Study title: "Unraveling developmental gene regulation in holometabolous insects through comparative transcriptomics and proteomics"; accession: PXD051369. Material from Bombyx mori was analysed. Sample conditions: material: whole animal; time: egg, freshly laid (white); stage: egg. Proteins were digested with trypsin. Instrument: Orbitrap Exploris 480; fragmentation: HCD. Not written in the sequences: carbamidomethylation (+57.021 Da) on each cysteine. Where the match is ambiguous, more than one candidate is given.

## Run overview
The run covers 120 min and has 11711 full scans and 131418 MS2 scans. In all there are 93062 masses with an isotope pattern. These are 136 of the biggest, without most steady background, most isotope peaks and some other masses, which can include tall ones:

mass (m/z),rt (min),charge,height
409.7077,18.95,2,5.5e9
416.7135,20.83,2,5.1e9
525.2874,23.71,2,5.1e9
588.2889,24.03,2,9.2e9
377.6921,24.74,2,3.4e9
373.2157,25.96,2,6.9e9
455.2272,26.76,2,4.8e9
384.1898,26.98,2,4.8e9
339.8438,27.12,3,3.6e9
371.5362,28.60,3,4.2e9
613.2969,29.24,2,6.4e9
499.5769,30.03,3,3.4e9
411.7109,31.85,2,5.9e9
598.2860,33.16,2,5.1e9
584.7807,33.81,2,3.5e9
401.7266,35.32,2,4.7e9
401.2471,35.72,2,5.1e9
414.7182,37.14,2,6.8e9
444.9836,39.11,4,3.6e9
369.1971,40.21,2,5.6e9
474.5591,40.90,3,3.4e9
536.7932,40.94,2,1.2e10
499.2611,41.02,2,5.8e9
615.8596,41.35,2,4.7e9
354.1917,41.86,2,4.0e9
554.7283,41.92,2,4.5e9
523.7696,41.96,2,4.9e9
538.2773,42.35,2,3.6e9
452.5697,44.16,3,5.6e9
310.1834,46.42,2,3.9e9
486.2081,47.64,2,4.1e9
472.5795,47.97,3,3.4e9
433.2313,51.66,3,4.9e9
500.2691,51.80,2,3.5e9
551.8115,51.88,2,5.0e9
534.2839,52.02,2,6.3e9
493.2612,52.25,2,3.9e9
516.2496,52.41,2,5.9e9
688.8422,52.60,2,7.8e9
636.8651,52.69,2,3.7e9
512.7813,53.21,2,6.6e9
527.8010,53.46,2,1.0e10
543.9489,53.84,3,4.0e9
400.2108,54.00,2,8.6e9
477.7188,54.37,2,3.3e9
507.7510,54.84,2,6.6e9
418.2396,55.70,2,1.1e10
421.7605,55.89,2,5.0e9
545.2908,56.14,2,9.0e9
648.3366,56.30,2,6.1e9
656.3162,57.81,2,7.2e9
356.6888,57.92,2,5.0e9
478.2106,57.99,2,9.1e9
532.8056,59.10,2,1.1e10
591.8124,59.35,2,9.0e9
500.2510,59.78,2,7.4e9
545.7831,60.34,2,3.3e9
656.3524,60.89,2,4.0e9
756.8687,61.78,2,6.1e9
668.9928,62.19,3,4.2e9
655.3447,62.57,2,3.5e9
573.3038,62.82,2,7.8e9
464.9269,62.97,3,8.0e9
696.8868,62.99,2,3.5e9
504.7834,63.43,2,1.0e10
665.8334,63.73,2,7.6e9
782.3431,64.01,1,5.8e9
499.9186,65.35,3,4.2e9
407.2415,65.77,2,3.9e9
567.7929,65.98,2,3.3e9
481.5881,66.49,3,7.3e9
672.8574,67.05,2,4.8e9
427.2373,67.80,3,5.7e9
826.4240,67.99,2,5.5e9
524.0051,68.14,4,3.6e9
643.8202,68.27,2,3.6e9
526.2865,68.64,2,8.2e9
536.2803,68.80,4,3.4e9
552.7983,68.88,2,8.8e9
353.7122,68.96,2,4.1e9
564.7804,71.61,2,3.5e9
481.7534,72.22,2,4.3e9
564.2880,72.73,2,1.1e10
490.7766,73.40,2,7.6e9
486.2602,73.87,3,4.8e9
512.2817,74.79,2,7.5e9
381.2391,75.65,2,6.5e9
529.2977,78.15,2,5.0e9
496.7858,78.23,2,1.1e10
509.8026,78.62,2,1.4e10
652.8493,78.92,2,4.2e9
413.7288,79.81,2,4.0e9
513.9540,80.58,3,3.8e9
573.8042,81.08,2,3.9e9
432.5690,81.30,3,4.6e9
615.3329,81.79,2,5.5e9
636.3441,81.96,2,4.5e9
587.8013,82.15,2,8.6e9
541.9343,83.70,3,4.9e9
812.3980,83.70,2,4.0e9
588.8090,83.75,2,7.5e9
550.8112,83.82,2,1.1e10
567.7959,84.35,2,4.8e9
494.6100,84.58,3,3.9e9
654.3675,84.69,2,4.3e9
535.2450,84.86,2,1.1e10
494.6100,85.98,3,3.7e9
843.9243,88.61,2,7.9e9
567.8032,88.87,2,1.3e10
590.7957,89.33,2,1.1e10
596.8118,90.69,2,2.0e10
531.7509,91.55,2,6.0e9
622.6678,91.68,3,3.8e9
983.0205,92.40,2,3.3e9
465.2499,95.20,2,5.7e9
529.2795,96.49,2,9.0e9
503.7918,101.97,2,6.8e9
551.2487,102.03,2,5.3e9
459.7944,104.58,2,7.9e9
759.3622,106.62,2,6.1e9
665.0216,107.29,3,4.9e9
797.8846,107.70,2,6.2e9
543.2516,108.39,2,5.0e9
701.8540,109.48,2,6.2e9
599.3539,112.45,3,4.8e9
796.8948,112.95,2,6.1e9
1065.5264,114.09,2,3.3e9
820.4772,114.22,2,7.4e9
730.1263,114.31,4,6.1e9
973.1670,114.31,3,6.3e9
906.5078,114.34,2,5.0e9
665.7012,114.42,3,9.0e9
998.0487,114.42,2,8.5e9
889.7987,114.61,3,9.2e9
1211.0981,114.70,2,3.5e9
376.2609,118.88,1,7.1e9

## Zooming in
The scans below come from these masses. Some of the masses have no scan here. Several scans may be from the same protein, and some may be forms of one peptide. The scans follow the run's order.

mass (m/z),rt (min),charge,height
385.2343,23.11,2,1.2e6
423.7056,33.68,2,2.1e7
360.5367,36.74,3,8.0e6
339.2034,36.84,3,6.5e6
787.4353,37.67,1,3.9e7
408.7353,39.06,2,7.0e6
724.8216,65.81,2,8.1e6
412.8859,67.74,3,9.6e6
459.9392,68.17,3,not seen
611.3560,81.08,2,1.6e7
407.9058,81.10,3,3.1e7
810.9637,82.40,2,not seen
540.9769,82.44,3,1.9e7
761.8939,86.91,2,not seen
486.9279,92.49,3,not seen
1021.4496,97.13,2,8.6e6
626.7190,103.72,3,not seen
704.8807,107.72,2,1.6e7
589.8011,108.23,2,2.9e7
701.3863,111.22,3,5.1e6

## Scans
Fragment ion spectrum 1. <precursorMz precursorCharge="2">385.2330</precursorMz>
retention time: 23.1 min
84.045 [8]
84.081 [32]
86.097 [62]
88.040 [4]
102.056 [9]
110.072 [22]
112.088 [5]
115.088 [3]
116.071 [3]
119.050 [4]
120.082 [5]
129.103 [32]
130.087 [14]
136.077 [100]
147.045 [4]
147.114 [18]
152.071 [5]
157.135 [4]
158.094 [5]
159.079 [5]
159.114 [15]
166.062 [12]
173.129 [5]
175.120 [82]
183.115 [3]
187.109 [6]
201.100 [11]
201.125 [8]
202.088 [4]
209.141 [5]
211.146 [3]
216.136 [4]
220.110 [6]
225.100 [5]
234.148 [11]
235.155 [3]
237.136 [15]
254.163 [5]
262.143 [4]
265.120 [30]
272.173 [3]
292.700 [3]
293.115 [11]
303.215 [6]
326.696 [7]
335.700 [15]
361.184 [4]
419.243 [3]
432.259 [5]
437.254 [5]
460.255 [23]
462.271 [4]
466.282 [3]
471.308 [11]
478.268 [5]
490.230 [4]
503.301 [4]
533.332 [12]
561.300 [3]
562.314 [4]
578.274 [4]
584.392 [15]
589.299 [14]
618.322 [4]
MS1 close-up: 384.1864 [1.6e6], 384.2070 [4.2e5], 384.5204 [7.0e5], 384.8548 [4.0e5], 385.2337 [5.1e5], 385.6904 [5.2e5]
Candidates, best first:
1. VHSLVSK (confidence 99%)
Protein: Eukaryotic translation initiation factor 3 subunit C (eIF3-S8, Q0ZB76)
Peaks accounted for:
84.045 [8] "?"
84.081 [32] "Imm-K-NH3"
86.097 [62] "Imm-L/I"
88.040 [4] "?"
102.056 [9] "?"
110.072 [22] "Imm-H"
112.088 [5] "?"
115.088 [3] "?"
116.071 [3] "?"
119.050 [4] "?"
120.082 [5] "?"
129.103 [32] "y1-H2O"
130.087 [14] "y1-NH3"
136.077 [100] "?"
147.045 [4] "?"
147.114 [18] "y1"
152.071 [5] "?"
157.135 [4] "?"
158.094 [5] "?"
159.079 [5] "?"
159.114 [15] "?"
166.062 [12] "?"
173.129 [5] "?"
175.120 [82] "?"
183.115 [3] "?"
187.109 [6] "?"
201.100 [11] "?"
201.125 [8] "?"
202.088 [4] "?"
209.141 [5] "a2"
211.146 [3] "?"
216.136 [4] "y2-H2O"
220.110 [6] "?"
225.100 [5] "?"
234.148 [11] "y2"
235.155 [3] "?"
237.136 [15] "b2"
254.163 [5] "?"
262.143 [4] "?"
265.120 [30] "?"
272.173 [3] "?"
292.700 [3] "?"
293.115 [11] "?"
303.215 [6] "?"
326.696 [7] "y6-H2O(2+)"
335.700 [15] "y6(2+)"
361.184 [4] "?"
419.243 [3] "b4-H2O"
432.259 [5] "?"
437.254 [5] "b4"
460.255 [23] "?"
462.271 [4] "?"
466.282 [3] "?"
471.308 [11] "?"
478.268 [5] "?"
490.230 [4] "?"
503.301 [4] "?"
533.332 [12] "y5"
561.300 [3] "?"
562.314 [4] "?"
578.274 [4] "?"
584.392 [15] "?"
589.299 [14] "?"
618.322 [4] "?"

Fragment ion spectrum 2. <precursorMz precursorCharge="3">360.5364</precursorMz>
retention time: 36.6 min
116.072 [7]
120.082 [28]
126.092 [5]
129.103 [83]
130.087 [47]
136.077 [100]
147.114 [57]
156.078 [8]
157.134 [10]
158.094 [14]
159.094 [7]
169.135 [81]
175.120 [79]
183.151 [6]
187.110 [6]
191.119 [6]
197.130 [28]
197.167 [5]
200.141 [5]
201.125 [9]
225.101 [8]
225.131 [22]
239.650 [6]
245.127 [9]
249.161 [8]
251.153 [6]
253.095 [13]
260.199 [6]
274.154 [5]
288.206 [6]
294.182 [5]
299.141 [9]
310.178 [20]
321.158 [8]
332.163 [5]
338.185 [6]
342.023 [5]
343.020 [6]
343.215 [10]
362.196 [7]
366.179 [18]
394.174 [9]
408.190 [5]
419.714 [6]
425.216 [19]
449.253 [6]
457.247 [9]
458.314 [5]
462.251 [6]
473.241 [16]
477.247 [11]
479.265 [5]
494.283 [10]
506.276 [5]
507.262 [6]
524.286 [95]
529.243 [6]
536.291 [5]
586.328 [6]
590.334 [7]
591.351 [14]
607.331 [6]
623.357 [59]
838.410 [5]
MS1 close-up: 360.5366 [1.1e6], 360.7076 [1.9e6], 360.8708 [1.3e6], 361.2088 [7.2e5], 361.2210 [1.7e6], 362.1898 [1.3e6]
Candidates, best first:
1. KIDHLYYK (confidence 99%)
Protein: Eukaryotic translation initiation factor 3 subunit C (eIF3-S8, Q0ZB76)
Peaks accounted for:
116.072 [7] "?"
120.082 [28] "?"
126.092 [5] "?"
129.103 [83] "y1-H2O"
130.087 [47] "y1-NH3"
136.077 [100] "Imm-Y"
147.114 [57] "y1"
156.078 [8] "?"
157.134 [10] "?"
158.094 [14] "?"
159.094 [7] "?"
169.135 [81] "?"
175.120 [79] "?"
183.151 [6] "?"
187.110 [6] "?"
191.119 [6] "?"
197.130 [28] "?"
197.167 [5] "?"
200.141 [5] "?"
201.125 [9] "?"
225.101 [8] "?"
225.131 [22] "?"
239.650 [6] "?"
245.127 [9] "?"
249.161 [8] "?"
251.153 [6] "?"
253.095 [13] "?"
260.199 [6] "?"
274.154 [5] "?"
288.206 [6] "?"
294.182 [5] "?"
299.141 [9] "?"
310.178 [20] "y2"
321.158 [8] "?"
332.163 [5] "?"
338.185 [6] "?"
342.023 [5] "?"
343.020 [6] "?"
343.215 [10] "?"
362.196 [7] "y5(2+)"
366.179 [18] "internal IDH"
394.174 [9] "?"
408.190 [5] "?"
419.714 [6] "y6(2+)"
425.216 [19] "?"
449.253 [6] "?"
457.247 [9] "?"
458.314 [5] "?"
462.251 [6] "?"
473.241 [16] "y3"
477.247 [11] "b4-NH3"
479.265 [5] "internal IDHL"
494.283 [10] "?"
506.276 [5] "?"
507.262 [6] "?"
524.286 [95] "?"
529.243 [6] "internal DHLY"
536.291 [5] "?"
586.328 [6] "y4"
590.334 [7] "b5-NH3"
591.351 [14] "?"
607.331 [6] "?"
623.357 [59] "?"
838.410 [5] "y6"

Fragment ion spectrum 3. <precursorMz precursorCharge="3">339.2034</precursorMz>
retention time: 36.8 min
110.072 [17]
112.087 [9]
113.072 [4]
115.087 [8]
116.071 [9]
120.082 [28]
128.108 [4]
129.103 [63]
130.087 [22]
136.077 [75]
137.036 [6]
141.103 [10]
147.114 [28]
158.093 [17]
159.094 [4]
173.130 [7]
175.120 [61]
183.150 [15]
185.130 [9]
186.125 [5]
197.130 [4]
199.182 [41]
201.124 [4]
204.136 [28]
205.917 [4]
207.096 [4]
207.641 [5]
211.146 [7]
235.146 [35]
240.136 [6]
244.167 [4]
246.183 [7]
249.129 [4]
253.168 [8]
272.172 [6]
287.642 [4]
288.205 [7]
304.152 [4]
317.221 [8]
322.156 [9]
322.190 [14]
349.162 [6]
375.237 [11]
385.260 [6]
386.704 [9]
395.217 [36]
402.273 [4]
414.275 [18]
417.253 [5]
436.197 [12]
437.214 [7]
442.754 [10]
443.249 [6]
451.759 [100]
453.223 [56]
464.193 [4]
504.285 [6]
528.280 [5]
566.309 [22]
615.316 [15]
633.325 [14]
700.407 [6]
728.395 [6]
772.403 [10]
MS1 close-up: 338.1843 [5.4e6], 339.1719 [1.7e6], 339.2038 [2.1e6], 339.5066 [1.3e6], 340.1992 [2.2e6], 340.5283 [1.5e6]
Candidates, best first:
1. LIREESLR (confidence 99%)
Protein: Eukaryotic translation initiation factor 3 subunit C (eIF3-S8, Q0ZB76)
Peaks accounted for:
110.072 [17] "?"
112.087 [9] "Imm-R-NH3"
113.072 [4] "?"
115.087 [8] "?"
116.071 [9] "?"
120.082 [28] "?"
128.108 [4] "?"
129.103 [63] "?"
130.087 [22] "?"
136.077 [75] "?"
137.036 [6] "?"
141.103 [10] "?"
147.114 [28] "?"
158.093 [17] "y1-NH3"
159.094 [4] "y1-NH3 M+1"
173.130 [7] "?"
175.120 [61] "y1"
183.150 [15] "?"
185.130 [9] "?"
186.125 [5] "?"
197.130 [4] "?"
199.182 [41] "a2"
201.124 [4] "?"
204.136 [28] "?"
205.917 [4] "?"
207.096 [4] "?"
207.641 [5] "?"
211.146 [7] "?"
235.146 [35] "?"
240.136 [6] "?"
244.167 [4] "?"
246.183 [7] "?"
249.129 [4] "?"
253.168 [8] "?"
272.172 [6] "?"
287.642 [4] "?"
288.205 [7] "y2"
304.152 [4] "?"
317.221 [8] "?"
322.156 [9] "?"
322.190 [14] "?"
349.162 [6] "?"
375.237 [11] "y3"
385.260 [6] "?"
386.704 [9] "y6-NH3(2+)"
395.217 [36] "y6(2+)"
402.273 [4] "?"
414.275 [18] "?"
417.253 [5] "?"
436.197 [12] "?"
437.214 [7] "?"
442.754 [10] "y7-H2O(2+)"
443.249 [6] "y7-NH3(2+)"
451.759 [100] "y7(2+)"
453.223 [56] "?"
464.193 [4] "?"
504.285 [6] "y4"
528.280 [5] "internal IREE"
566.309 [22] "?"
615.316 [15] "y5-H2O"
633.325 [14] "y5"
700.407 [6] "a6"
728.395 [6] "b6"
772.403 [10] "y6-NH3"

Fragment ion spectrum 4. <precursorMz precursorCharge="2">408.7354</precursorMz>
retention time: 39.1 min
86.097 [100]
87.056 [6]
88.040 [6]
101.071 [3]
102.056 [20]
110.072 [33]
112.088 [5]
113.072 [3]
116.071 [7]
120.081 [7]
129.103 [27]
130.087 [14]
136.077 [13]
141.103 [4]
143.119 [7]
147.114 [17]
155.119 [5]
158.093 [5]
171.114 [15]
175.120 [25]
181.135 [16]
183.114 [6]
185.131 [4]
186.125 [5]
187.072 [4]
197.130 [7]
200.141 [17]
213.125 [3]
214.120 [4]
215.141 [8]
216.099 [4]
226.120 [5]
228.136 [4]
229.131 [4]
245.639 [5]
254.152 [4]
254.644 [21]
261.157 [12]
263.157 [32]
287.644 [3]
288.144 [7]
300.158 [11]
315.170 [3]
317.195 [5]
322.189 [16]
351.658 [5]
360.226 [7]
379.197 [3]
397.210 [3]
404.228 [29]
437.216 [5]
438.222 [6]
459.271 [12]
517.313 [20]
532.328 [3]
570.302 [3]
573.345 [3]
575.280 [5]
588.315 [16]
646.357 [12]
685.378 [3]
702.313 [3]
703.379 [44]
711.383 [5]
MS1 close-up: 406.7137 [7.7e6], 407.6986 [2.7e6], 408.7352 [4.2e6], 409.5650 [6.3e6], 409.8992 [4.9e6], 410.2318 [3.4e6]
Candidates, best first:
1. LGEISAAR (confidence 99%)
Protein: Eukaryotic translation initiation factor 3 subunit C (eIF3-S8, Q0ZB76)
Peaks accounted for:
86.097 [100] "Imm-L/I"
87.056 [6] "?"
88.040 [6] "?"
101.071 [3] "?"
102.056 [20] "Imm-E"
110.072 [33] "?"
112.088 [5] "Imm-R-NH3"
113.072 [3] "?"
116.071 [7] "?"
120.081 [7] "?"
129.103 [27] "?"
130.087 [14] "?"
136.077 [13] "?"
141.103 [4] "?"
143.119 [7] "a2"
147.114 [17] "?"
155.119 [5] "?"
158.093 [5] "y1-NH3"
171.114 [15] "b2"
175.120 [25] "y1"
181.135 [16] "?"
183.114 [6] "?"
185.131 [4] "?"
186.125 [5] "?"
187.072 [4] "?"
197.130 [7] "?"
200.141 [17] "?"
213.125 [3] "?"
214.120 [4] "?"
215.141 [8] "?"
216.099 [4] "?"
226.120 [5] "?"
228.136 [4] "?"
229.131 [4] "y2-NH3"
245.639 [5] "?"
254.152 [4] "?"
254.644 [21] "?"
261.157 [12] "?"
263.157 [32] "?"
287.644 [3] "?"
288.144 [7] "?"
300.158 [11] "b3"
315.170 [3] "y6-NH3(2+)"
317.195 [5] "y3"
322.189 [16] "?"
351.658 [5] "?"
360.226 [7] "?"
379.197 [3] "?"
397.210 [3] "?"
404.228 [29] "y4"
437.216 [5] "?"
438.222 [6] "?"
459.271 [12] "?"
517.313 [20] "y5"
532.328 [3] "?"
570.302 [3] "?"
573.345 [3] "?"
575.280 [5] "?"
588.315 [16] "?"
646.357 [12] "y6"
685.378 [3] "?"
702.313 [3] "?"
703.379 [44] "y7"
711.383 [5] "?"

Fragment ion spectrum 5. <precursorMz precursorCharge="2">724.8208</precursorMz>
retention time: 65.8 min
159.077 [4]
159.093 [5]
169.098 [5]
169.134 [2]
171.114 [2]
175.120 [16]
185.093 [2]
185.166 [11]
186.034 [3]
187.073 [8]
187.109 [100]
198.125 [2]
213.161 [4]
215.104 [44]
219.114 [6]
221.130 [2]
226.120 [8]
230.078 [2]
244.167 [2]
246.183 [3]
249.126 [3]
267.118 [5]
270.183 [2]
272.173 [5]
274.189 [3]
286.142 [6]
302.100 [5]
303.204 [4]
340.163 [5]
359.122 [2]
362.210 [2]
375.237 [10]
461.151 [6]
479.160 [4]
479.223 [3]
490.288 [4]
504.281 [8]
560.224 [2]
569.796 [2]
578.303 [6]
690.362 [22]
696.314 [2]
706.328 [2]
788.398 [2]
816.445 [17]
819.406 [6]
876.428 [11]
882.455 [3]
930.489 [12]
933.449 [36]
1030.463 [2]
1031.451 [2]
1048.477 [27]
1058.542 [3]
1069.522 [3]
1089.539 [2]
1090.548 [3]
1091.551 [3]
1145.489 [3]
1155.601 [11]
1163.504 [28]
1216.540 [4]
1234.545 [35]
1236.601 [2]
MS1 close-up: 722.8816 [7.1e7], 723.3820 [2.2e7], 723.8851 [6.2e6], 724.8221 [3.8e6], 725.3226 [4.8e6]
Candidates, best first:
1. DVADDGGEWETVR (confidence 99%)
Protein: Eukaryotic translation initiation factor 3 subunit C (eIF3-S8, Q0ZB76)
Peaks accounted for:
159.077 [4] "internal AD-CO"
159.093 [5] "Imm-W"
169.098 [5] "?"
169.134 [2] "?"
171.114 [2] "internal VA"
175.120 [16] "y1"
185.093 [2] "?"
185.166 [11] "?"
186.034 [3] "?"
187.073 [8] "internal AD"
187.109 [100] "a2"
198.125 [2] "?"
213.161 [4] "?"
215.104 [44] "b2"
219.114 [6] "?"
221.130 [2] "?"
226.120 [8] "?"
230.078 [2] "internal DGG"
244.167 [2] "?"
246.183 [3] "?"
249.126 [3] "?"
267.118 [5] "?"
270.183 [2] "?"
272.173 [5] "?"
274.189 [3] "y2"
286.142 [6] "b3"
302.100 [5] "internal ADD"
303.204 [4] "?"
340.163 [5] "?"
359.122 [2] "internal ADDG"
362.210 [2] "?"
375.237 [10] "y3"
461.151 [6] "?"
479.160 [4] "?"
479.223 [3] "?"
490.288 [4] "?"
504.281 [8] "y4"
560.224 [2] "?"
569.796 [2] "?"
578.303 [6] "?"
690.362 [22] "y5"
696.314 [2] "?"
706.328 [2] "?"
788.398 [2] "?"
816.445 [17] "?"
819.406 [6] "y6"
876.428 [11] "y7"
882.455 [3] "?"
930.489 [12] "?"
933.449 [36] "y8"
1030.463 [2] "y9-H2O"
1031.451 [2] "y9-NH3"
1048.477 [27] "y9"
1058.542 [3] "?"
1069.522 [3] "?"
1089.539 [2] "?"
1090.548 [3] "?"
1091.551 [3] "?"
1145.489 [3] "y10-H2O"
1155.601 [11] "?"
1163.504 [28] "y10"
1216.540 [4] "y11-H2O"
1234.545 [35] "y11"
1236.601 [2] "?"

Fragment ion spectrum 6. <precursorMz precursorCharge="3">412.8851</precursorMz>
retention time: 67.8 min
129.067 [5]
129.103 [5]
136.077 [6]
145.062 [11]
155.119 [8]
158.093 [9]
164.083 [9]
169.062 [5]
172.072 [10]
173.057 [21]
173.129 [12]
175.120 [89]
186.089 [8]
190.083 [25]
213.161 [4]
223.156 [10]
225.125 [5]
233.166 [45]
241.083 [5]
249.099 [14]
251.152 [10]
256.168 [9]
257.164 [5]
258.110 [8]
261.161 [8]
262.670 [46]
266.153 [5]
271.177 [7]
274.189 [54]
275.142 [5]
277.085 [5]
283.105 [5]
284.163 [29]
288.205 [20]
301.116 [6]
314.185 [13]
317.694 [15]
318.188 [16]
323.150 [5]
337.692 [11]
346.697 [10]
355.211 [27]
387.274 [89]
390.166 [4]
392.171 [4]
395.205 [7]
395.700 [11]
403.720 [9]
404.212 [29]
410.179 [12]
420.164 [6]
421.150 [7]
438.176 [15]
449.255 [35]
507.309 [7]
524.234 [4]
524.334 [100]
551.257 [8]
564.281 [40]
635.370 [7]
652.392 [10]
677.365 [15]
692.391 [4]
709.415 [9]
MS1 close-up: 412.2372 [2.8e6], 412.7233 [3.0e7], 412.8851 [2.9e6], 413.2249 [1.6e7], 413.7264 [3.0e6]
Candidates, best first: no reliable match

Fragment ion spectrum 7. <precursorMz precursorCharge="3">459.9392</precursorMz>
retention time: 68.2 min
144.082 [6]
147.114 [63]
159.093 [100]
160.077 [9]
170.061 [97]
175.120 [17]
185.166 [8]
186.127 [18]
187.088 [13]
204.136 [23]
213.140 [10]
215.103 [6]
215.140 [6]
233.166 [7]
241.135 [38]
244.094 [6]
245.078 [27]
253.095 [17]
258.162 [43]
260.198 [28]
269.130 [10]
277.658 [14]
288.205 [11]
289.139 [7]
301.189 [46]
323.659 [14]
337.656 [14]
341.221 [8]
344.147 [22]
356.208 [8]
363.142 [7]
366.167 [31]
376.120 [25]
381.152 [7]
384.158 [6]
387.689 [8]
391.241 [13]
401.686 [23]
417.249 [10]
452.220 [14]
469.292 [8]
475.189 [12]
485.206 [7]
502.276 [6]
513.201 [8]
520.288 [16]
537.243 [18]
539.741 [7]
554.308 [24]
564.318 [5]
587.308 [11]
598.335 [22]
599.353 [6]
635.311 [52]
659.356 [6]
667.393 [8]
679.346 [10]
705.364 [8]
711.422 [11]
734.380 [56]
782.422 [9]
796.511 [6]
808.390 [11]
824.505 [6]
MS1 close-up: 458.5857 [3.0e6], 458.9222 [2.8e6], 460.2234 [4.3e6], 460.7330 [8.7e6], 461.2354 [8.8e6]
Candidates, best first:
1. RAQLELLHELR (confidence 90%)
Protein: Eukaryotic translation initiation factor 3 subunit C (eIF3-S8, Q0ZB76)
Peaks accounted for:
144.082 [6] "?"
147.114 [63] "?"
159.093 [100] "?"
160.077 [9] "?"
170.061 [97] "?"
175.120 [17] "y1"
185.166 [8] "?"
186.127 [18] "?"
187.088 [13] "?"
204.136 [23] "?"
213.140 [10] "?"
215.103 [6] "?"
215.140 [6] "?"
233.166 [7] "?"
241.135 [38] "?"
244.094 [6] "?"
245.078 [27] "?"
253.095 [17] "?"
258.162 [43] "?"
260.198 [28] "?"
269.130 [10] "?"
277.658 [14] "y4(2+)"
288.205 [11] "y2"
289.139 [7] "?"
301.189 [46] "?"
323.659 [14] "?"
337.656 [14] "?"
341.221 [8] "?"
344.147 [22] "?"
356.208 [8] "b3"
363.142 [7] "?"
366.167 [31] "?"
376.120 [25] "?"
381.152 [7] "?"
384.158 [6] "?"
387.689 [8] "?"
391.241 [13] "?"
401.686 [23] "?"
417.249 [10] "y3"
452.220 [14] "?"
469.292 [8] "b4"
475.189 [12] "?"
485.206 [7] "?"
502.276 [6] "?"
513.201 [8] "?"
520.288 [16] "?"
537.243 [18] "?"
539.741 [7] "?"
554.308 [24] "y4"
564.318 [5] "?"
587.308 [11] "?"
598.335 [22] "b5"
599.353 [6] "?"
635.311 [52] "?"
659.356 [6] "?"
667.393 [8] "y5"
679.346 [10] "?"
705.364 [8] "?"
711.422 [11] "b6"
734.380 [56] "?"
782.422 [9] "?"
796.511 [6] "a7"
808.390 [11] "?"
824.505 [6] "b7"

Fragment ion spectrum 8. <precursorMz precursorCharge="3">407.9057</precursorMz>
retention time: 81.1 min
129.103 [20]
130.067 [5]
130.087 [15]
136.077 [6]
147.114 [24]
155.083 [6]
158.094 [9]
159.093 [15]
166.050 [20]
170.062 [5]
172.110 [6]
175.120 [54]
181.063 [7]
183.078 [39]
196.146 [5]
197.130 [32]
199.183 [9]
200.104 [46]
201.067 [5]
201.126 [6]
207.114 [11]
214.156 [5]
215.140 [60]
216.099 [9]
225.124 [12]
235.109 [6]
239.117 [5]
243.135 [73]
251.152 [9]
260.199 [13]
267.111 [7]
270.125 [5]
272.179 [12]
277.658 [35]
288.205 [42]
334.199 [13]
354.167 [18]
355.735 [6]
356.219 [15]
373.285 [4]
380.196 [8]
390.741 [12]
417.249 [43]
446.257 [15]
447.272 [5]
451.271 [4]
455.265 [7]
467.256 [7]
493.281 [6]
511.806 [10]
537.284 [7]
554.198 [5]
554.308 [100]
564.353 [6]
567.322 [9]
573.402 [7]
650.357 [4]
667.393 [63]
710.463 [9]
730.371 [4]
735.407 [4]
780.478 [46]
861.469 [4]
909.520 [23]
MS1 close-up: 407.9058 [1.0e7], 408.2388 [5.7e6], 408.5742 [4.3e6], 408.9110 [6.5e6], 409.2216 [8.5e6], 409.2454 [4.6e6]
Against scan 7, the neutral mass is about 156.10 Da lighter. Shared peaks include that scan's y1, y2, y3, y4, y4(2+) and y5. Shifted by that mass: scan 7's b3 to 200.104 (b2 here).
Candidates, best first:
1. AQLELLHELR (confidence 99%)
Protein: Eukaryotic translation initiation factor 3 subunit C (eIF3-S8, Q0ZB76)
Peaks accounted for:
129.103 [20] "?"
130.067 [5] "?"
130.087 [15] "?"
136.077 [6] "?"
147.114 [24] "?"
155.083 [6] "?"
158.094 [9] "y1-NH3"
159.093 [15] "?"
166.050 [20] "?"
170.062 [5] "?"
172.110 [6] "a2"
175.120 [54] "y1"
181.063 [7] "?"
183.078 [39] "b2-NH3"
196.146 [5] "?"
197.130 [32] "?"
199.183 [9] "?"
200.104 [46] "b2"
201.067 [5] "?"
201.126 [6] "?"
207.114 [11] "?"
214.156 [5] "?"
215.140 [60] "internal LE-CO"
216.099 [9] "?"
225.124 [12] "internal LE-H2O"
235.109 [6] "?"
239.117 [5] "internal HE-CO"
243.135 [73] "internal LE"
251.152 [9] "internal LH"
260.199 [13] "?"
267.111 [7] "internal HE"
270.125 [5] "?"
272.179 [12] "?"
277.658 [35] "y4(2+)"
288.205 [42] "y2"
334.199 [13] "y5(2+)"
354.167 [18] "?"
355.735 [6] "?"
356.219 [15] "internal LEL"
373.285 [4] "?"
380.196 [8] "internal LHE"
390.741 [12] "y6(2+)"
417.249 [43] "y3"
446.257 [15] "y7-H2O(2+)"
447.272 [5] "?"
451.271 [4] "?"
455.265 [7] "y7(2+)"
467.256 [7] "?"
493.281 [6] "internal ELLH"
511.806 [10] "y8(2+)"
537.284 [7] "y4-NH3"
554.198 [5] "?"
554.308 [100] "y4"
564.353 [6] "?"
567.322 [9] "y9-NH3(2+)"
573.402 [7] "?"
650.357 [4] "?"
667.393 [63] "y5"
710.463 [9] "?"
730.371 [4] "?"
735.407 [4] "?"
780.478 [46] "y6"
861.469 [4] "?"
909.520 [23] "y7"

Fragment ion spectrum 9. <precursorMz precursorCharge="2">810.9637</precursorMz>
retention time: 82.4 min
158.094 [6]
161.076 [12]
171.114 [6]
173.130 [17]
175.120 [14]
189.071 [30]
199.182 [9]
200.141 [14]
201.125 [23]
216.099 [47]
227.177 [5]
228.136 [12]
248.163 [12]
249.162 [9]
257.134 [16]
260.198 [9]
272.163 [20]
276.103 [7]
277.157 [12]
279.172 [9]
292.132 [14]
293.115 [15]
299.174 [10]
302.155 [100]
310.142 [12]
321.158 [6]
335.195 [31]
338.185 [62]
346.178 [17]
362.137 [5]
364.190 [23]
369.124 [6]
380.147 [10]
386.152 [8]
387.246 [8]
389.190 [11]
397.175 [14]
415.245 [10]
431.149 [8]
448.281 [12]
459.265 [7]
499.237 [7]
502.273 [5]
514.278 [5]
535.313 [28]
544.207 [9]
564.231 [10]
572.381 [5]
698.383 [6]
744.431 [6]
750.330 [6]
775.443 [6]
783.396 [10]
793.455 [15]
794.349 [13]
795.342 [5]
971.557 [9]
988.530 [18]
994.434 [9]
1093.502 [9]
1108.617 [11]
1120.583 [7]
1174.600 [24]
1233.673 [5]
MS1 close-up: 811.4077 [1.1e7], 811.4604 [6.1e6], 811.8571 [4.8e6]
Candidates, best first:
1. TVALQHNLGDALQLK (confidence 90%)
Protein: Eukaryotic translation initiation factor 3 subunit C (eIF3-S8, Q0ZB76)
Peaks accounted for:
158.094 [6] "?"
161.076 [12] "?"
171.114 [6] "?"
173.130 [17] "a2"
175.120 [14] "?"
189.071 [30] "?"
199.182 [9] "?"
200.141 [14] "?"
201.125 [23] "b2"
216.099 [47] "?"
227.177 [5] "?"
228.136 [12] "?"
248.163 [12] "?"
249.162 [9] "?"
257.134 [16] "?"
260.198 [9] "y2"
272.163 [20] "b3"
276.103 [7] "?"
277.157 [12] "?"
279.172 [9] "?"
292.132 [14] "?"
293.115 [15] "?"
299.174 [10] "?"
302.155 [100] "?"
310.142 [12] "?"
321.158 [6] "?"
335.195 [31] "?"
338.185 [62] "?"
346.178 [17] "?"
362.137 [5] "?"
364.190 [23] "?"
369.124 [6] "?"
380.147 [10] "?"
386.152 [8] "?"
387.246 [8] "?"
389.190 [11] "?"
397.175 [14] "?"
415.245 [10] "?"
431.149 [8] "?"
448.281 [12] "?"
459.265 [7] "?"
499.237 [7] "?"
502.273 [5] "?"
514.278 [5] "?"
535.313 [28] "?"
544.207 [9] "?"
564.231 [10] "?"
572.381 [5] "y5"
698.383 [6] "?"
744.431 [6] "y7"
750.330 [6] "?"
775.443 [6] "?"
783.396 [10] "?"
793.455 [15] "?"
794.349 [13] "?"
795.342 [5] "?"
971.557 [9] "y9"
988.530 [18] "?"
994.434 [9] "?"
1093.502 [9] "?"
1108.617 [11] "y10"
1120.583 [7] "b11"
1174.600 [24] "?"
1233.673 [5] "b12"

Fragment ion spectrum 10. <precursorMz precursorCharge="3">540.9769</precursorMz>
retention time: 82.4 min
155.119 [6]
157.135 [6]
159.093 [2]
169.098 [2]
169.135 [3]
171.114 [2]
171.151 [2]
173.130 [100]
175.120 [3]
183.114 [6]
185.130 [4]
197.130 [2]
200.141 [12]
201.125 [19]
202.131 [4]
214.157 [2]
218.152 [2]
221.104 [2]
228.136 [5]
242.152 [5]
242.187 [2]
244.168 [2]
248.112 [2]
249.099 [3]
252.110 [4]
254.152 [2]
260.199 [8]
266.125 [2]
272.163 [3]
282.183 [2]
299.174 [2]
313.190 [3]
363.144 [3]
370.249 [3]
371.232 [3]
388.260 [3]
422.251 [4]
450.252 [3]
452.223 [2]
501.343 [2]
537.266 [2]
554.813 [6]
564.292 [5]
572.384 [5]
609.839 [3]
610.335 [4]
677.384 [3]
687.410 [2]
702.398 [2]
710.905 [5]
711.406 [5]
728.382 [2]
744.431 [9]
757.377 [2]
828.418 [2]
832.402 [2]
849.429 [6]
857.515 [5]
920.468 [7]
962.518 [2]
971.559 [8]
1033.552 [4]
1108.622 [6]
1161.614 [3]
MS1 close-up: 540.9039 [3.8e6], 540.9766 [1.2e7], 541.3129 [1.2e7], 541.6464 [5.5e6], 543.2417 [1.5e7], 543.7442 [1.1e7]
Same neutral mass as scan 9, at another charge and at about the same time. The peaks in common include scan 9's b2, b3, y2, y5, y7, y9 and y10.
Candidates, best first:
1. TVALQHNLGDALQLK (confidence 99%)
Protein: Eukaryotic translation initiation factor 3 subunit C (eIF3-S8, Q0ZB76)
Peaks accounted for:
155.119 [6] "?"
157.135 [6] "internal AL-CO"
159.093 [2] "?"
169.098 [2] "?"
169.135 [3] "?"
171.114 [2] "internal VA"
171.151 [2] "?"
173.130 [100] "a2"
175.120 [3] "?"
183.114 [6] "b2-H2O"
185.130 [4] "internal AL"
197.130 [2] "?"
200.141 [12] "internal NL-CO"
201.125 [19] "b2"
202.131 [4] "?"
214.157 [2] "internal LQ-CO"
218.152 [2] "?"
221.104 [2] "?"
228.136 [5] "internal NL"
242.152 [5] "internal LQ"
242.187 [2] "y2-H2O"
244.168 [2] "a3"
248.112 [2] "?"
249.099 [3] "?"
252.110 [4] "internal HN"
254.152 [2] "b3-H2O"
260.199 [8] "y2"
266.125 [2] "internal QH"
272.163 [3] "b3"
282.183 [2] "?"
299.174 [2] "?"
313.190 [3] "internal ALQ"
363.144 [3] "?"
370.249 [3] "y3-H2O"
371.232 [3] "y3-NH3"
388.260 [3] "y3"
422.251 [4] "?"
450.252 [3] "internal ALQH"
452.223 [2] "?"
501.343 [2] "y4"
537.266 [2] "?"
554.813 [6] "y10(2+)"
564.292 [5] "?"
572.384 [5] "y5"
609.839 [3] "y11-H2O(2+)"
610.335 [4] "y11-NH3(2+)"
677.384 [3] "?"
687.410 [2] "y6"
702.398 [2] "y13-NH3(2+)"
710.905 [5] "y13(2+)"
711.406 [5] "y13(2+) M+1"
728.382 [2] "?"
744.431 [9] "y7"
757.377 [2] "?"
828.418 [2] "?"
832.402 [2] "?"
849.429 [6] "?"
857.515 [5] "y8"
920.468 [7] "?"
962.518 [2] "?"
971.559 [8] "y9"
1033.552 [4] "?"
1108.622 [6] "y10"
1161.614 [3] "?"

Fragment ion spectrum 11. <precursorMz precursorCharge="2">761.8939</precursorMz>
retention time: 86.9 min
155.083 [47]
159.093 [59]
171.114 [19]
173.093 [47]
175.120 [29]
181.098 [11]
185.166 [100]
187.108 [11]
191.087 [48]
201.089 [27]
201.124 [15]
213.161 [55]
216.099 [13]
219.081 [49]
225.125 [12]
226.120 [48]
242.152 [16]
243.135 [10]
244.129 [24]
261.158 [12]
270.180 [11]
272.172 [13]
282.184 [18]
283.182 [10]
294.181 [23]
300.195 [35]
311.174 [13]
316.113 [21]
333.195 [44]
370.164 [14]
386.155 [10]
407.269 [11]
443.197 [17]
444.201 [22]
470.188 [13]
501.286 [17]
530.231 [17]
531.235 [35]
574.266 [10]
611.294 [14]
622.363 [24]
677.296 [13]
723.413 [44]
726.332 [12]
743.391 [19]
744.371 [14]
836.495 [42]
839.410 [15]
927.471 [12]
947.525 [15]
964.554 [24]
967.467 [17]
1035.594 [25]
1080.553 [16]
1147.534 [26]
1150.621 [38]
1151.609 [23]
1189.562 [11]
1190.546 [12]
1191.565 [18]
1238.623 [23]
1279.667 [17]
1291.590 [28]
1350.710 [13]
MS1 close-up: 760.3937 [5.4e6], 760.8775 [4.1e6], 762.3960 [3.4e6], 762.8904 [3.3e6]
Candidates, best first:
1. ATAEDAQLTSQLFK (confidence 99%)
Protein: Pyrroline-5-carboxylate reductase (A0A8R2ALA7)
Peaks accounted for:
155.083 [47] "b2-H2O"
159.093 [59] "?"
171.114 [19] "?"
173.093 [47] "b2"
175.120 [29] "?"
181.098 [11] "?"
185.166 [100] "?"
187.108 [11] "?"
191.087 [48] "?"
201.089 [27] "?"
201.124 [15] "?"
213.161 [55] "?"
216.099 [13] "?"
219.081 [49] "?"
225.125 [12] "?"
226.120 [48] "b3-H2O"
242.152 [16] "?"
243.135 [10] "?"
244.129 [24] "b3"
261.158 [12] "?"
270.180 [11] "?"
272.172 [13] "?"
282.184 [18] "?"
283.182 [10] "?"
294.181 [23] "y2"
300.195 [35] "?"
311.174 [13] "?"
316.113 [21] "?"
333.195 [44] "?"
370.164 [14] "?"
386.155 [10] "?"
407.269 [11] "y3"
443.197 [17] "?"
444.201 [22] "?"
470.188 [13] "b5-H2O"
501.286 [17] "?"
530.231 [17] "?"
531.235 [35] "?"
574.266 [10] "?"
611.294 [14] "?"
622.363 [24] "y5"
677.296 [13] "?"
723.413 [44] "y6"
726.332 [12] "?"
743.391 [19] "?"
744.371 [14] "?"
836.495 [42] "y7"
839.410 [15] "?"
927.471 [12] "?"
947.525 [15] "y8-NH3"
964.554 [24] "y8"
967.467 [17] "?"
1035.594 [25] "y9"
1080.553 [16] "?"
1147.534 [26] "?"
1150.621 [38] "y10"
1151.609 [23] "?"
1189.562 [11] "?"
1190.546 [12] "?"
1191.565 [18] "?"
1238.623 [23] "?"
1279.667 [17] "y11"
1291.590 [28] "?"
1350.710 [13] "y12"

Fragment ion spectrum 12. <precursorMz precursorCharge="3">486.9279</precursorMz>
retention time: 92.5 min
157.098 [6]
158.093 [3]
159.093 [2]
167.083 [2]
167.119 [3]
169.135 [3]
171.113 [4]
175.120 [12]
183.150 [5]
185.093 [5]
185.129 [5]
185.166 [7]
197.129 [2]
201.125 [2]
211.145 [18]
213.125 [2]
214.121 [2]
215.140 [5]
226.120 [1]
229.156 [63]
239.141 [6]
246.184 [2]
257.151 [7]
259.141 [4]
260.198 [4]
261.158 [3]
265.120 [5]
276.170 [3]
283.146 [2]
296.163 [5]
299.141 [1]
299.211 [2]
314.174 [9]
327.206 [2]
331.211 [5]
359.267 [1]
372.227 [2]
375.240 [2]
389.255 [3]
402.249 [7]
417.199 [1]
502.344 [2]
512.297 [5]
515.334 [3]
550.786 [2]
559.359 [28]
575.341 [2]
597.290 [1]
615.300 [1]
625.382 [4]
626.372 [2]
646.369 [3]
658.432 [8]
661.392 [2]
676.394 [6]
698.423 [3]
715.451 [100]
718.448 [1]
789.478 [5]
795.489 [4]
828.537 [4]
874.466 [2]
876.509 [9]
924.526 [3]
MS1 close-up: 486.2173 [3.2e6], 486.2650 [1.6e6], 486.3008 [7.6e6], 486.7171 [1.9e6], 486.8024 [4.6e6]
Candidates, best first:
1. YEELEGIIHSIR (confidence 90%)
Protein: Eukaryotic translation initiation factor 3 subunit C (eIF3-S8, Q0ZB76)
Peaks accounted for:
157.098 [6] "?"
158.093 [3] "y1-NH3"
159.093 [2] "?"
167.083 [2] "?"
167.119 [3] "?"
169.135 [3] "?"
171.113 [4] "?"
175.120 [12] "y1"
183.150 [5] "?"
185.093 [5] "?"
185.129 [5] "?"
185.166 [7] "?"
197.129 [2] "?"
201.125 [2] "?"
211.145 [18] "?"
213.125 [2] "?"
214.121 [2] "?"
215.140 [5] "?"
226.120 [1] "?"
229.156 [63] "?"
239.141 [6] "?"
246.184 [2] "?"
257.151 [7] "?"
259.141 [4] "?"
260.198 [4] "?"
261.158 [3] "?"
265.120 [5] "a2"
276.170 [3] "?"
283.146 [2] "?"
296.163 [5] "?"
299.141 [1] "?"
299.211 [2] "?"
314.174 [9] "?"
327.206 [2] "?"
331.211 [5] "?"
359.267 [1] "?"
372.227 [2] "?"
375.240 [2] "y3"
389.255 [3] "?"
402.249 [7] "?"
417.199 [1] "?"
502.344 [2] "?"
512.297 [5] "y4"
515.334 [3] "?"
550.786 [2] "?"
559.359 [28] "?"
575.341 [2] "?"
597.290 [1] "?"
615.300 [1] "?"
625.382 [4] "y5"
626.372 [2] "?"
646.369 [3] "?"
658.432 [8] "?"
661.392 [2] "?"
676.394 [6] "?"
698.423 [3] "?"
715.451 [100] "?"
718.448 [1] "?"
789.478 [5] "?"
795.489 [4] "y7"
828.537 [4] "?"
874.466 [2] "?"
876.509 [9] "?"
924.526 [3] "y8"

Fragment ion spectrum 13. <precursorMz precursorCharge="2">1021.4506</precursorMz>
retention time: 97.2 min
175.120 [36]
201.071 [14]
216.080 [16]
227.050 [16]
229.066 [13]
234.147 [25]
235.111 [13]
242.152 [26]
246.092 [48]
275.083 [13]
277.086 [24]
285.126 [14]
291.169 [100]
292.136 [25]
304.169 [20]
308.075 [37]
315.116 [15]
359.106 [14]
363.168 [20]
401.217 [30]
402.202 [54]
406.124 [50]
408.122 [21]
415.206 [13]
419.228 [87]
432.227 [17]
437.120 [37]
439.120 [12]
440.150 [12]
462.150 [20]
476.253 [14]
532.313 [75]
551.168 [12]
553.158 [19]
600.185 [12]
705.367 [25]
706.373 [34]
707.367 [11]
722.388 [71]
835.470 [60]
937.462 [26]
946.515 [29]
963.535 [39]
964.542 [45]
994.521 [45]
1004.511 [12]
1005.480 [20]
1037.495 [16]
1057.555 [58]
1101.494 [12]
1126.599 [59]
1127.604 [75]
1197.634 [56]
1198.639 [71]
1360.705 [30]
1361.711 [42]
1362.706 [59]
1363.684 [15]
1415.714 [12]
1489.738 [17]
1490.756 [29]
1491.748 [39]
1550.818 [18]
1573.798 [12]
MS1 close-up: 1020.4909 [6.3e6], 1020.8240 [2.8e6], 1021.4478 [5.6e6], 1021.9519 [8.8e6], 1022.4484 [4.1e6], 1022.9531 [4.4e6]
Candidates, best first: not identified

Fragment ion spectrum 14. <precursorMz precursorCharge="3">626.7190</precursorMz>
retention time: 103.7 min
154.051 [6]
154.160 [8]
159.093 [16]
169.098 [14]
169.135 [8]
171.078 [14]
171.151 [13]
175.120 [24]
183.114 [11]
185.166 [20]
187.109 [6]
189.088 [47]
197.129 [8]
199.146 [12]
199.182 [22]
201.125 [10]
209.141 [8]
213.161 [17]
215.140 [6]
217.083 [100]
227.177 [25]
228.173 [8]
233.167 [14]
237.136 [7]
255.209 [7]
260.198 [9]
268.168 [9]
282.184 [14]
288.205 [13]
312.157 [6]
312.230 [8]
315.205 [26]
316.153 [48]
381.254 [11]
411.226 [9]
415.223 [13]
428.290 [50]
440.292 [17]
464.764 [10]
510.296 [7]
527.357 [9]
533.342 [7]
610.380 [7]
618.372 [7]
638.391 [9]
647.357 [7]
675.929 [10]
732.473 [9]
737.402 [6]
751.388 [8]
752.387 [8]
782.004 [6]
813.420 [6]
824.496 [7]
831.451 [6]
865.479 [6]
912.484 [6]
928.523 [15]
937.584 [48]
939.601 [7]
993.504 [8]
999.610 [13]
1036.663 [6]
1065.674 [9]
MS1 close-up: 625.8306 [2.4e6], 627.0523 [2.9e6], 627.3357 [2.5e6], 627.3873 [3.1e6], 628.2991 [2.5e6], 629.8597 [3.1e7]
Candidates, best first:
1. SEVVIVSVKPDVVVPALK (confidence 99%)
Protein: Pyrroline-5-carboxylate reductase (A0A8R2ALA7)
Peaks accounted for:
154.051 [6] "?"
154.160 [8] "?"
159.093 [16] "?"
169.098 [14] "internal PA"
169.135 [8] "internal VP-CO"
171.078 [14] "?"
171.151 [13] "internal VV-CO"
175.120 [24] "?"
183.114 [11] "?"
185.166 [20] "internal VI-CO"
187.109 [6] "internal VS"
189.088 [47] "a2"
197.129 [8] "internal VP"
199.146 [12] "internal VV"
199.182 [22] "?"
201.125 [10] "?"
209.141 [8] "?"
213.161 [17] "internal VI"
215.140 [6] "?"
217.083 [100] "b2"
227.177 [25] "?"
228.173 [8] "internal VK"
233.167 [14] "?"
237.136 [7] "?"
255.209 [7] "?"
260.198 [9] "y2"
268.168 [9] "internal VPA"
282.184 [14] "internal PAL"
288.205 [13] "?"
312.157 [6] "internal PDV"
312.230 [8] "internal VVI"
315.205 [26] "internal SVK"
316.153 [48] "b3"
381.254 [11] "internal VPAL"
411.226 [9] "internal PDVV"
415.223 [13] "b4"
428.290 [50] "y4"
440.292 [17] "?"
464.764 [10] "?"
510.296 [7] "b5-H2O"
527.357 [9] "y5"
533.342 [7] "y10(2+)"
610.380 [7] "?"
618.372 [7] "?"
638.391 [9] "?"
647.357 [7] "?"
675.929 [10] "y13(2+)"
732.473 [9] "y14(2+)"
737.402 [6] "?"
751.388 [8] "?"
752.387 [8] "?"
782.004 [6] "y15(2+)"
813.420 [6] "?"
824.496 [7] "?"
831.451 [6] "?"
865.479 [6] "?"
912.484 [6] "?"
928.523 [15] "?"
937.584 [48] "y9"
939.601 [7] "?"
993.504 [8] "?"
999.610 [13] "?"
1036.663 [6] "?"
1065.674 [9] "y10"

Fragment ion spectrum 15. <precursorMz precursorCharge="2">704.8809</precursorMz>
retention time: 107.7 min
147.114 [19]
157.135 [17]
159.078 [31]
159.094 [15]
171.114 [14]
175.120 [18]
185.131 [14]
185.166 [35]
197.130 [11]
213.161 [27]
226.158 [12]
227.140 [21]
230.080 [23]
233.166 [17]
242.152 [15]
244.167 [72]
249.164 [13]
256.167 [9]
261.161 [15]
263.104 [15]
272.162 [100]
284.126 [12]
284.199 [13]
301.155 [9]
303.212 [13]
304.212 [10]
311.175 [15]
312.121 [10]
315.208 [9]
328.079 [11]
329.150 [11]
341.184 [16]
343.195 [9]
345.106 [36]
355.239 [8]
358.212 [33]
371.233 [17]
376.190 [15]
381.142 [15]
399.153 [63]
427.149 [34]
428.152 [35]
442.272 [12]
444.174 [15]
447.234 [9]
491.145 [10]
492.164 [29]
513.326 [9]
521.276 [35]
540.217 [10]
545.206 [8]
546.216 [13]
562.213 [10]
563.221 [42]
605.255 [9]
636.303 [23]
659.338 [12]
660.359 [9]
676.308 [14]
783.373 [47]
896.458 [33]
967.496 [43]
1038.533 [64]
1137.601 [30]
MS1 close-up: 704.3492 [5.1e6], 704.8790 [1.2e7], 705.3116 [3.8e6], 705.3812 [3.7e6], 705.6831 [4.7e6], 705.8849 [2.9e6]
Candidates, best first:
1. SAIVAALFDYNPK (confidence 99%)
Protein: Eukaryotic translation initiation factor 3 subunit C (eIF3-S8, Q0ZB76)
Peaks accounted for:
147.114 [19] "y1"
157.135 [17] "internal AI-CO"
159.078 [31] "b2"
159.094 [15] "?"
171.114 [14] "internal VA"
175.120 [18] "?"
185.131 [14] "internal AI"
185.166 [35] "internal IV-CO"
197.130 [11] "?"
213.161 [27] "internal IV"
226.158 [12] "y2-H2O"
227.140 [21] "y2-NH3"
230.080 [23] "?"
233.166 [17] "internal LF-CO"
242.152 [15] "internal VAA"
244.167 [72] "y2"
249.164 [13] "?"
256.167 [9] "internal AAL"
261.161 [15] "internal LF"
263.104 [15] "internal FD"
272.162 [100] "b3"
284.126 [12] "?"
284.199 [13] "internal AIV"
301.155 [9] "?"
303.212 [13] "?"
304.212 [10] "?"
311.175 [15] "?"
312.121 [10] "?"
315.208 [9] "?"
328.079 [11] "?"
329.150 [11] "?"
341.184 [16] "y3-NH3"
343.195 [9] "?"
345.106 [36] "?"
355.239 [8] "internal AIVA"
358.212 [33] "y3"
371.233 [17] "b4"
376.190 [15] "internal LFD"
381.142 [15] "?"
399.153 [63] "?"
427.149 [34] "?"
428.152 [35] "?"
442.272 [12] "b5"
444.174 [15] "?"
447.234 [9] "?"
491.145 [10] "?"
492.164 [29] "?"
513.326 [9] "?"
521.276 [35] "y4"
540.217 [10] "internal FDYN"
545.206 [8] "?"
546.216 [13] "?"
562.213 [10] "?"
563.221 [42] "?"
605.255 [9] "?"
636.303 [23] "y5"
659.338 [12] "?"
660.359 [9] "?"
676.308 [14] "?"
783.373 [47] "y6"
896.458 [33] "y7"
967.496 [43] "y8"
1038.533 [64] "y9"
1137.601 [30] "y10"

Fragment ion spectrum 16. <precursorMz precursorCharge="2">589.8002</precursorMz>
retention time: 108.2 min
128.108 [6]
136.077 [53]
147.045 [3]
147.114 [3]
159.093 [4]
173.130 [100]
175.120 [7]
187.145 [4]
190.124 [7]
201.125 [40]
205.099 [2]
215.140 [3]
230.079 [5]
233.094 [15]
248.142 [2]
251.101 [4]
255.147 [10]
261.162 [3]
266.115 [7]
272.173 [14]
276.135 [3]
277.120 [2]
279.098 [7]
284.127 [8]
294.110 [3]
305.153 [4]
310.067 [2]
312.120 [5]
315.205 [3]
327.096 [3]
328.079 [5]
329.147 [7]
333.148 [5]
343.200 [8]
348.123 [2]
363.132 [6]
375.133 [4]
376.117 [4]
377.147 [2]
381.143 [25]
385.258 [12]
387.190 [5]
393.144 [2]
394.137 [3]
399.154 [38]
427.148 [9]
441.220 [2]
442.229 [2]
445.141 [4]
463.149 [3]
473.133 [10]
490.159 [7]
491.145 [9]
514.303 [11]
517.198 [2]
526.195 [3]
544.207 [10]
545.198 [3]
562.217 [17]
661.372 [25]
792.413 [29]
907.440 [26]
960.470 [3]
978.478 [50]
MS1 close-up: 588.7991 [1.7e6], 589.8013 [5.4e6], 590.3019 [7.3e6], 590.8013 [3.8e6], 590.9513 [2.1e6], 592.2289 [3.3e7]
Candidates, best first:
1. SLADMFELPR (confidence 99%)
Protein: Eukaryotic translation initiation factor 3 subunit C (eIF3-S8, Q0ZB76)
Peaks accounted for:
128.108 [6] "?"
136.077 [53] "?"
147.045 [3] "?"
147.114 [3] "?"
159.093 [4] "?"
173.130 [100] "a2"
175.120 [7] "y1"
187.145 [4] "?"
190.124 [7] "?"
201.125 [40] "b2"
205.099 [2] "?"
215.140 [3] "?"
230.079 [5] "?"
233.094 [15] "?"
248.142 [2] "?"
251.101 [4] "?"
255.147 [10] "y2-NH3"
261.162 [3] "?"
266.115 [7] "?"
272.173 [14] "y2"
276.135 [3] "?"
277.120 [2] "internal FE"
279.098 [7] "?"
284.127 [8] "?"
294.110 [3] "?"
305.153 [4] "?"
310.067 [2] "?"
312.120 [5] "?"
315.205 [3] "?"
327.096 [3] "?"
328.079 [5] "?"
329.147 [7] "?"
333.148 [5] "?"
343.200 [8] "?"
348.123 [2] "?"
363.132 [6] "?"
375.133 [4] "?"
376.117 [4] "?"
377.147 [2] "?"
381.143 [25] "?"
385.258 [12] "y3"
387.190 [5] "b4"
393.144 [2] "?"
394.137 [3] "?"
399.154 [38] "?"
427.148 [9] "?"
441.220 [2] "?"
442.229 [2] "?"
445.141 [4] "?"
463.149 [3] "?"
473.133 [10] "?"
490.159 [7] "?"
491.145 [9] "?"
514.303 [11] "y4"
517.198 [2] "?"
526.195 [3] "?"
544.207 [10] "?"
545.198 [3] "?"
562.217 [17] "?"
661.372 [25] "y5"
792.413 [29] "y6"
907.440 [26] "?"
960.470 [3] "y8-H2O"
978.478 [50] "y8"

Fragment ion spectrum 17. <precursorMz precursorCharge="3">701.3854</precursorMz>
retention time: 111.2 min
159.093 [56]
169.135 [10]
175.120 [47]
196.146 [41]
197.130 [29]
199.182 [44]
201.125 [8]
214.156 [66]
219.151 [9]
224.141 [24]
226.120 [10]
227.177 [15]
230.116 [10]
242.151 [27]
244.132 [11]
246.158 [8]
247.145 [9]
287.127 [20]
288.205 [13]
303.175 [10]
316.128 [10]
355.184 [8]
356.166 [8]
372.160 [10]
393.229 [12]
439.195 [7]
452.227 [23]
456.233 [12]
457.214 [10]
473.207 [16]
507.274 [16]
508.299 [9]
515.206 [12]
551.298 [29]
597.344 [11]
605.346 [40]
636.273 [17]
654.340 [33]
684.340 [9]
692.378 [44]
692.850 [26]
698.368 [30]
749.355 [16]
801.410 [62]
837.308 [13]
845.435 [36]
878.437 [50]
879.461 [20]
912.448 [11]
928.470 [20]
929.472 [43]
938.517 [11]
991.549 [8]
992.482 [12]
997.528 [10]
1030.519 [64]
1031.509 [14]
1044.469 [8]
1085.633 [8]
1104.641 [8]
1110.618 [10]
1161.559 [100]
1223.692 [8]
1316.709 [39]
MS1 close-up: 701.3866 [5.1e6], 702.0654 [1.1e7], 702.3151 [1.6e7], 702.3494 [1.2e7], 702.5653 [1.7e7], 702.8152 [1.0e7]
Candidates, best first:
1. ILDSLDKPDLLWSPYGLR selected as M+1 (confidence 99%)
Protein: Mannosyl-oligosaccharide glucosidase (A0A8R1WLX4)
Peaks accounted for:
159.093 [56] "Imm-W"
169.135 [10] "?"
175.120 [47] "y1"
196.146 [41] "?"
197.130 [29] "?"
199.182 [44] "a2"
201.125 [8] "?"
214.156 [66] "?"
219.151 [9] "?"
224.141 [24] "?"
226.120 [10] "?"
227.177 [15] "b2"
230.116 [10] "?"
242.151 [27] "?"
244.132 [11] "?"
246.158 [8] "?"
247.145 [9] "?"
287.127 [20] "?"
288.205 [13] "y2"
303.175 [10] "y5(2+)"
316.128 [10] "?"
355.184 [8] "?"
356.166 [8] "?"
372.160 [10] "?"
393.229 [12] "b7(2+)"
439.195 [7] "?"
452.227 [23] "?"
456.233 [12] "?"
457.214 [10] "?"
473.207 [16] "?"
507.274 [16] "?"
508.299 [9] "y4"
515.206 [12] "?"
551.298 [29] "?"
597.344 [11] "?"
605.346 [40] "y5"
636.273 [17] "?"
654.340 [33] "?"
684.340 [9] "?"
692.378 [44] "y6"
692.850 [26] "?"
698.368 [30] "?"
749.355 [16] "?"
801.410 [62] "?"
837.308 [13] "?"
845.435 [36] "?"
878.437 [50] "?"
879.461 [20] "?"
912.448 [11] "?"
928.470 [20] "?"
929.472 [43] "y16-NH3(2+)"
938.517 [11] "?"
991.549 [8] "y8"
992.482 [12] "?"
997.528 [10] "b9"
1030.519 [64] "?"
1031.509 [14] "?"
1044.469 [8] "?"
1085.633 [8] "?"
1104.641 [8] "y9"
1110.618 [10] "b10"
1161.559 [100] "?"
1223.692 [8] "b11"
1316.709 [39] "y11"

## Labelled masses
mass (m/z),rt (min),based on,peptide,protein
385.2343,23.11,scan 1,VHSLVSK,eIF3-S8
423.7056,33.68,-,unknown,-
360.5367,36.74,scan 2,KIDHLYYK,eIF3-S8
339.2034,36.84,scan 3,LIREESLR,eIF3-S8
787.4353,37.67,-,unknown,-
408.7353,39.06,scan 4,LGEISAAR,eIF3-S8
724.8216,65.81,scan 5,DVADDGGEWETVR,eIF3-S8
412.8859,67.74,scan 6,unknown,-
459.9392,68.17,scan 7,RAQLELLHELR,eIF3-S8
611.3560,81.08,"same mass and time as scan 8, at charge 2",AQLELLHELR,eIF3-S8
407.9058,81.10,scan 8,AQLELLHELR,eIF3-S8
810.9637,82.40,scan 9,TVALQHNLGDALQLK,eIF3-S8
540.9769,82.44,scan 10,TVALQHNLGDALQLK,eIF3-S8
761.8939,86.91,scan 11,ATAEDAQLTSQLFK,Pyrroline-5-carboxylate reductase (A0A8R2ALA7)
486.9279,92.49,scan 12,YEELEGIIHSIR,eIF3-S8
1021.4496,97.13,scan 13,unknown,-
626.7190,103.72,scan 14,SEVVIVSVKPDVVVPALK,Pyrroline-5-carboxylate reductase (A0A8R2ALA7)
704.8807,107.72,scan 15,SAIVAALFDYNPK,eIF3-S8
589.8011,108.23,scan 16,SLADMFELPR,eIF3-S8
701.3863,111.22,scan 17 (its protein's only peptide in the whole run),ILDSLDKPDLLWSPYGLR selected as M+1,Mannosyl-oligosaccharide glucosidase (A0A8R1WLX4) (rests on one peptide)

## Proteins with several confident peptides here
- Scans 1, 2, 3, 4, 5, 7, 8, 9, 10, 12, 15 and 16: 11 peptides of Eukaryotic translation initiation factor 3 subunit C (eIF3-S8, Q0ZB76). These scans cover residues 51-62, 269-281, 308-315, 323-348, 351-363, 479-486, 741-748, 765-774 and 777-783 of its 876 residues.
- Scans 11 and 14: 2 peptides of Pyrroline-5-carboxylate reductase (A0A8R2ALA7). These scans cover residues 72-89 and 148-161 of its 280 residues.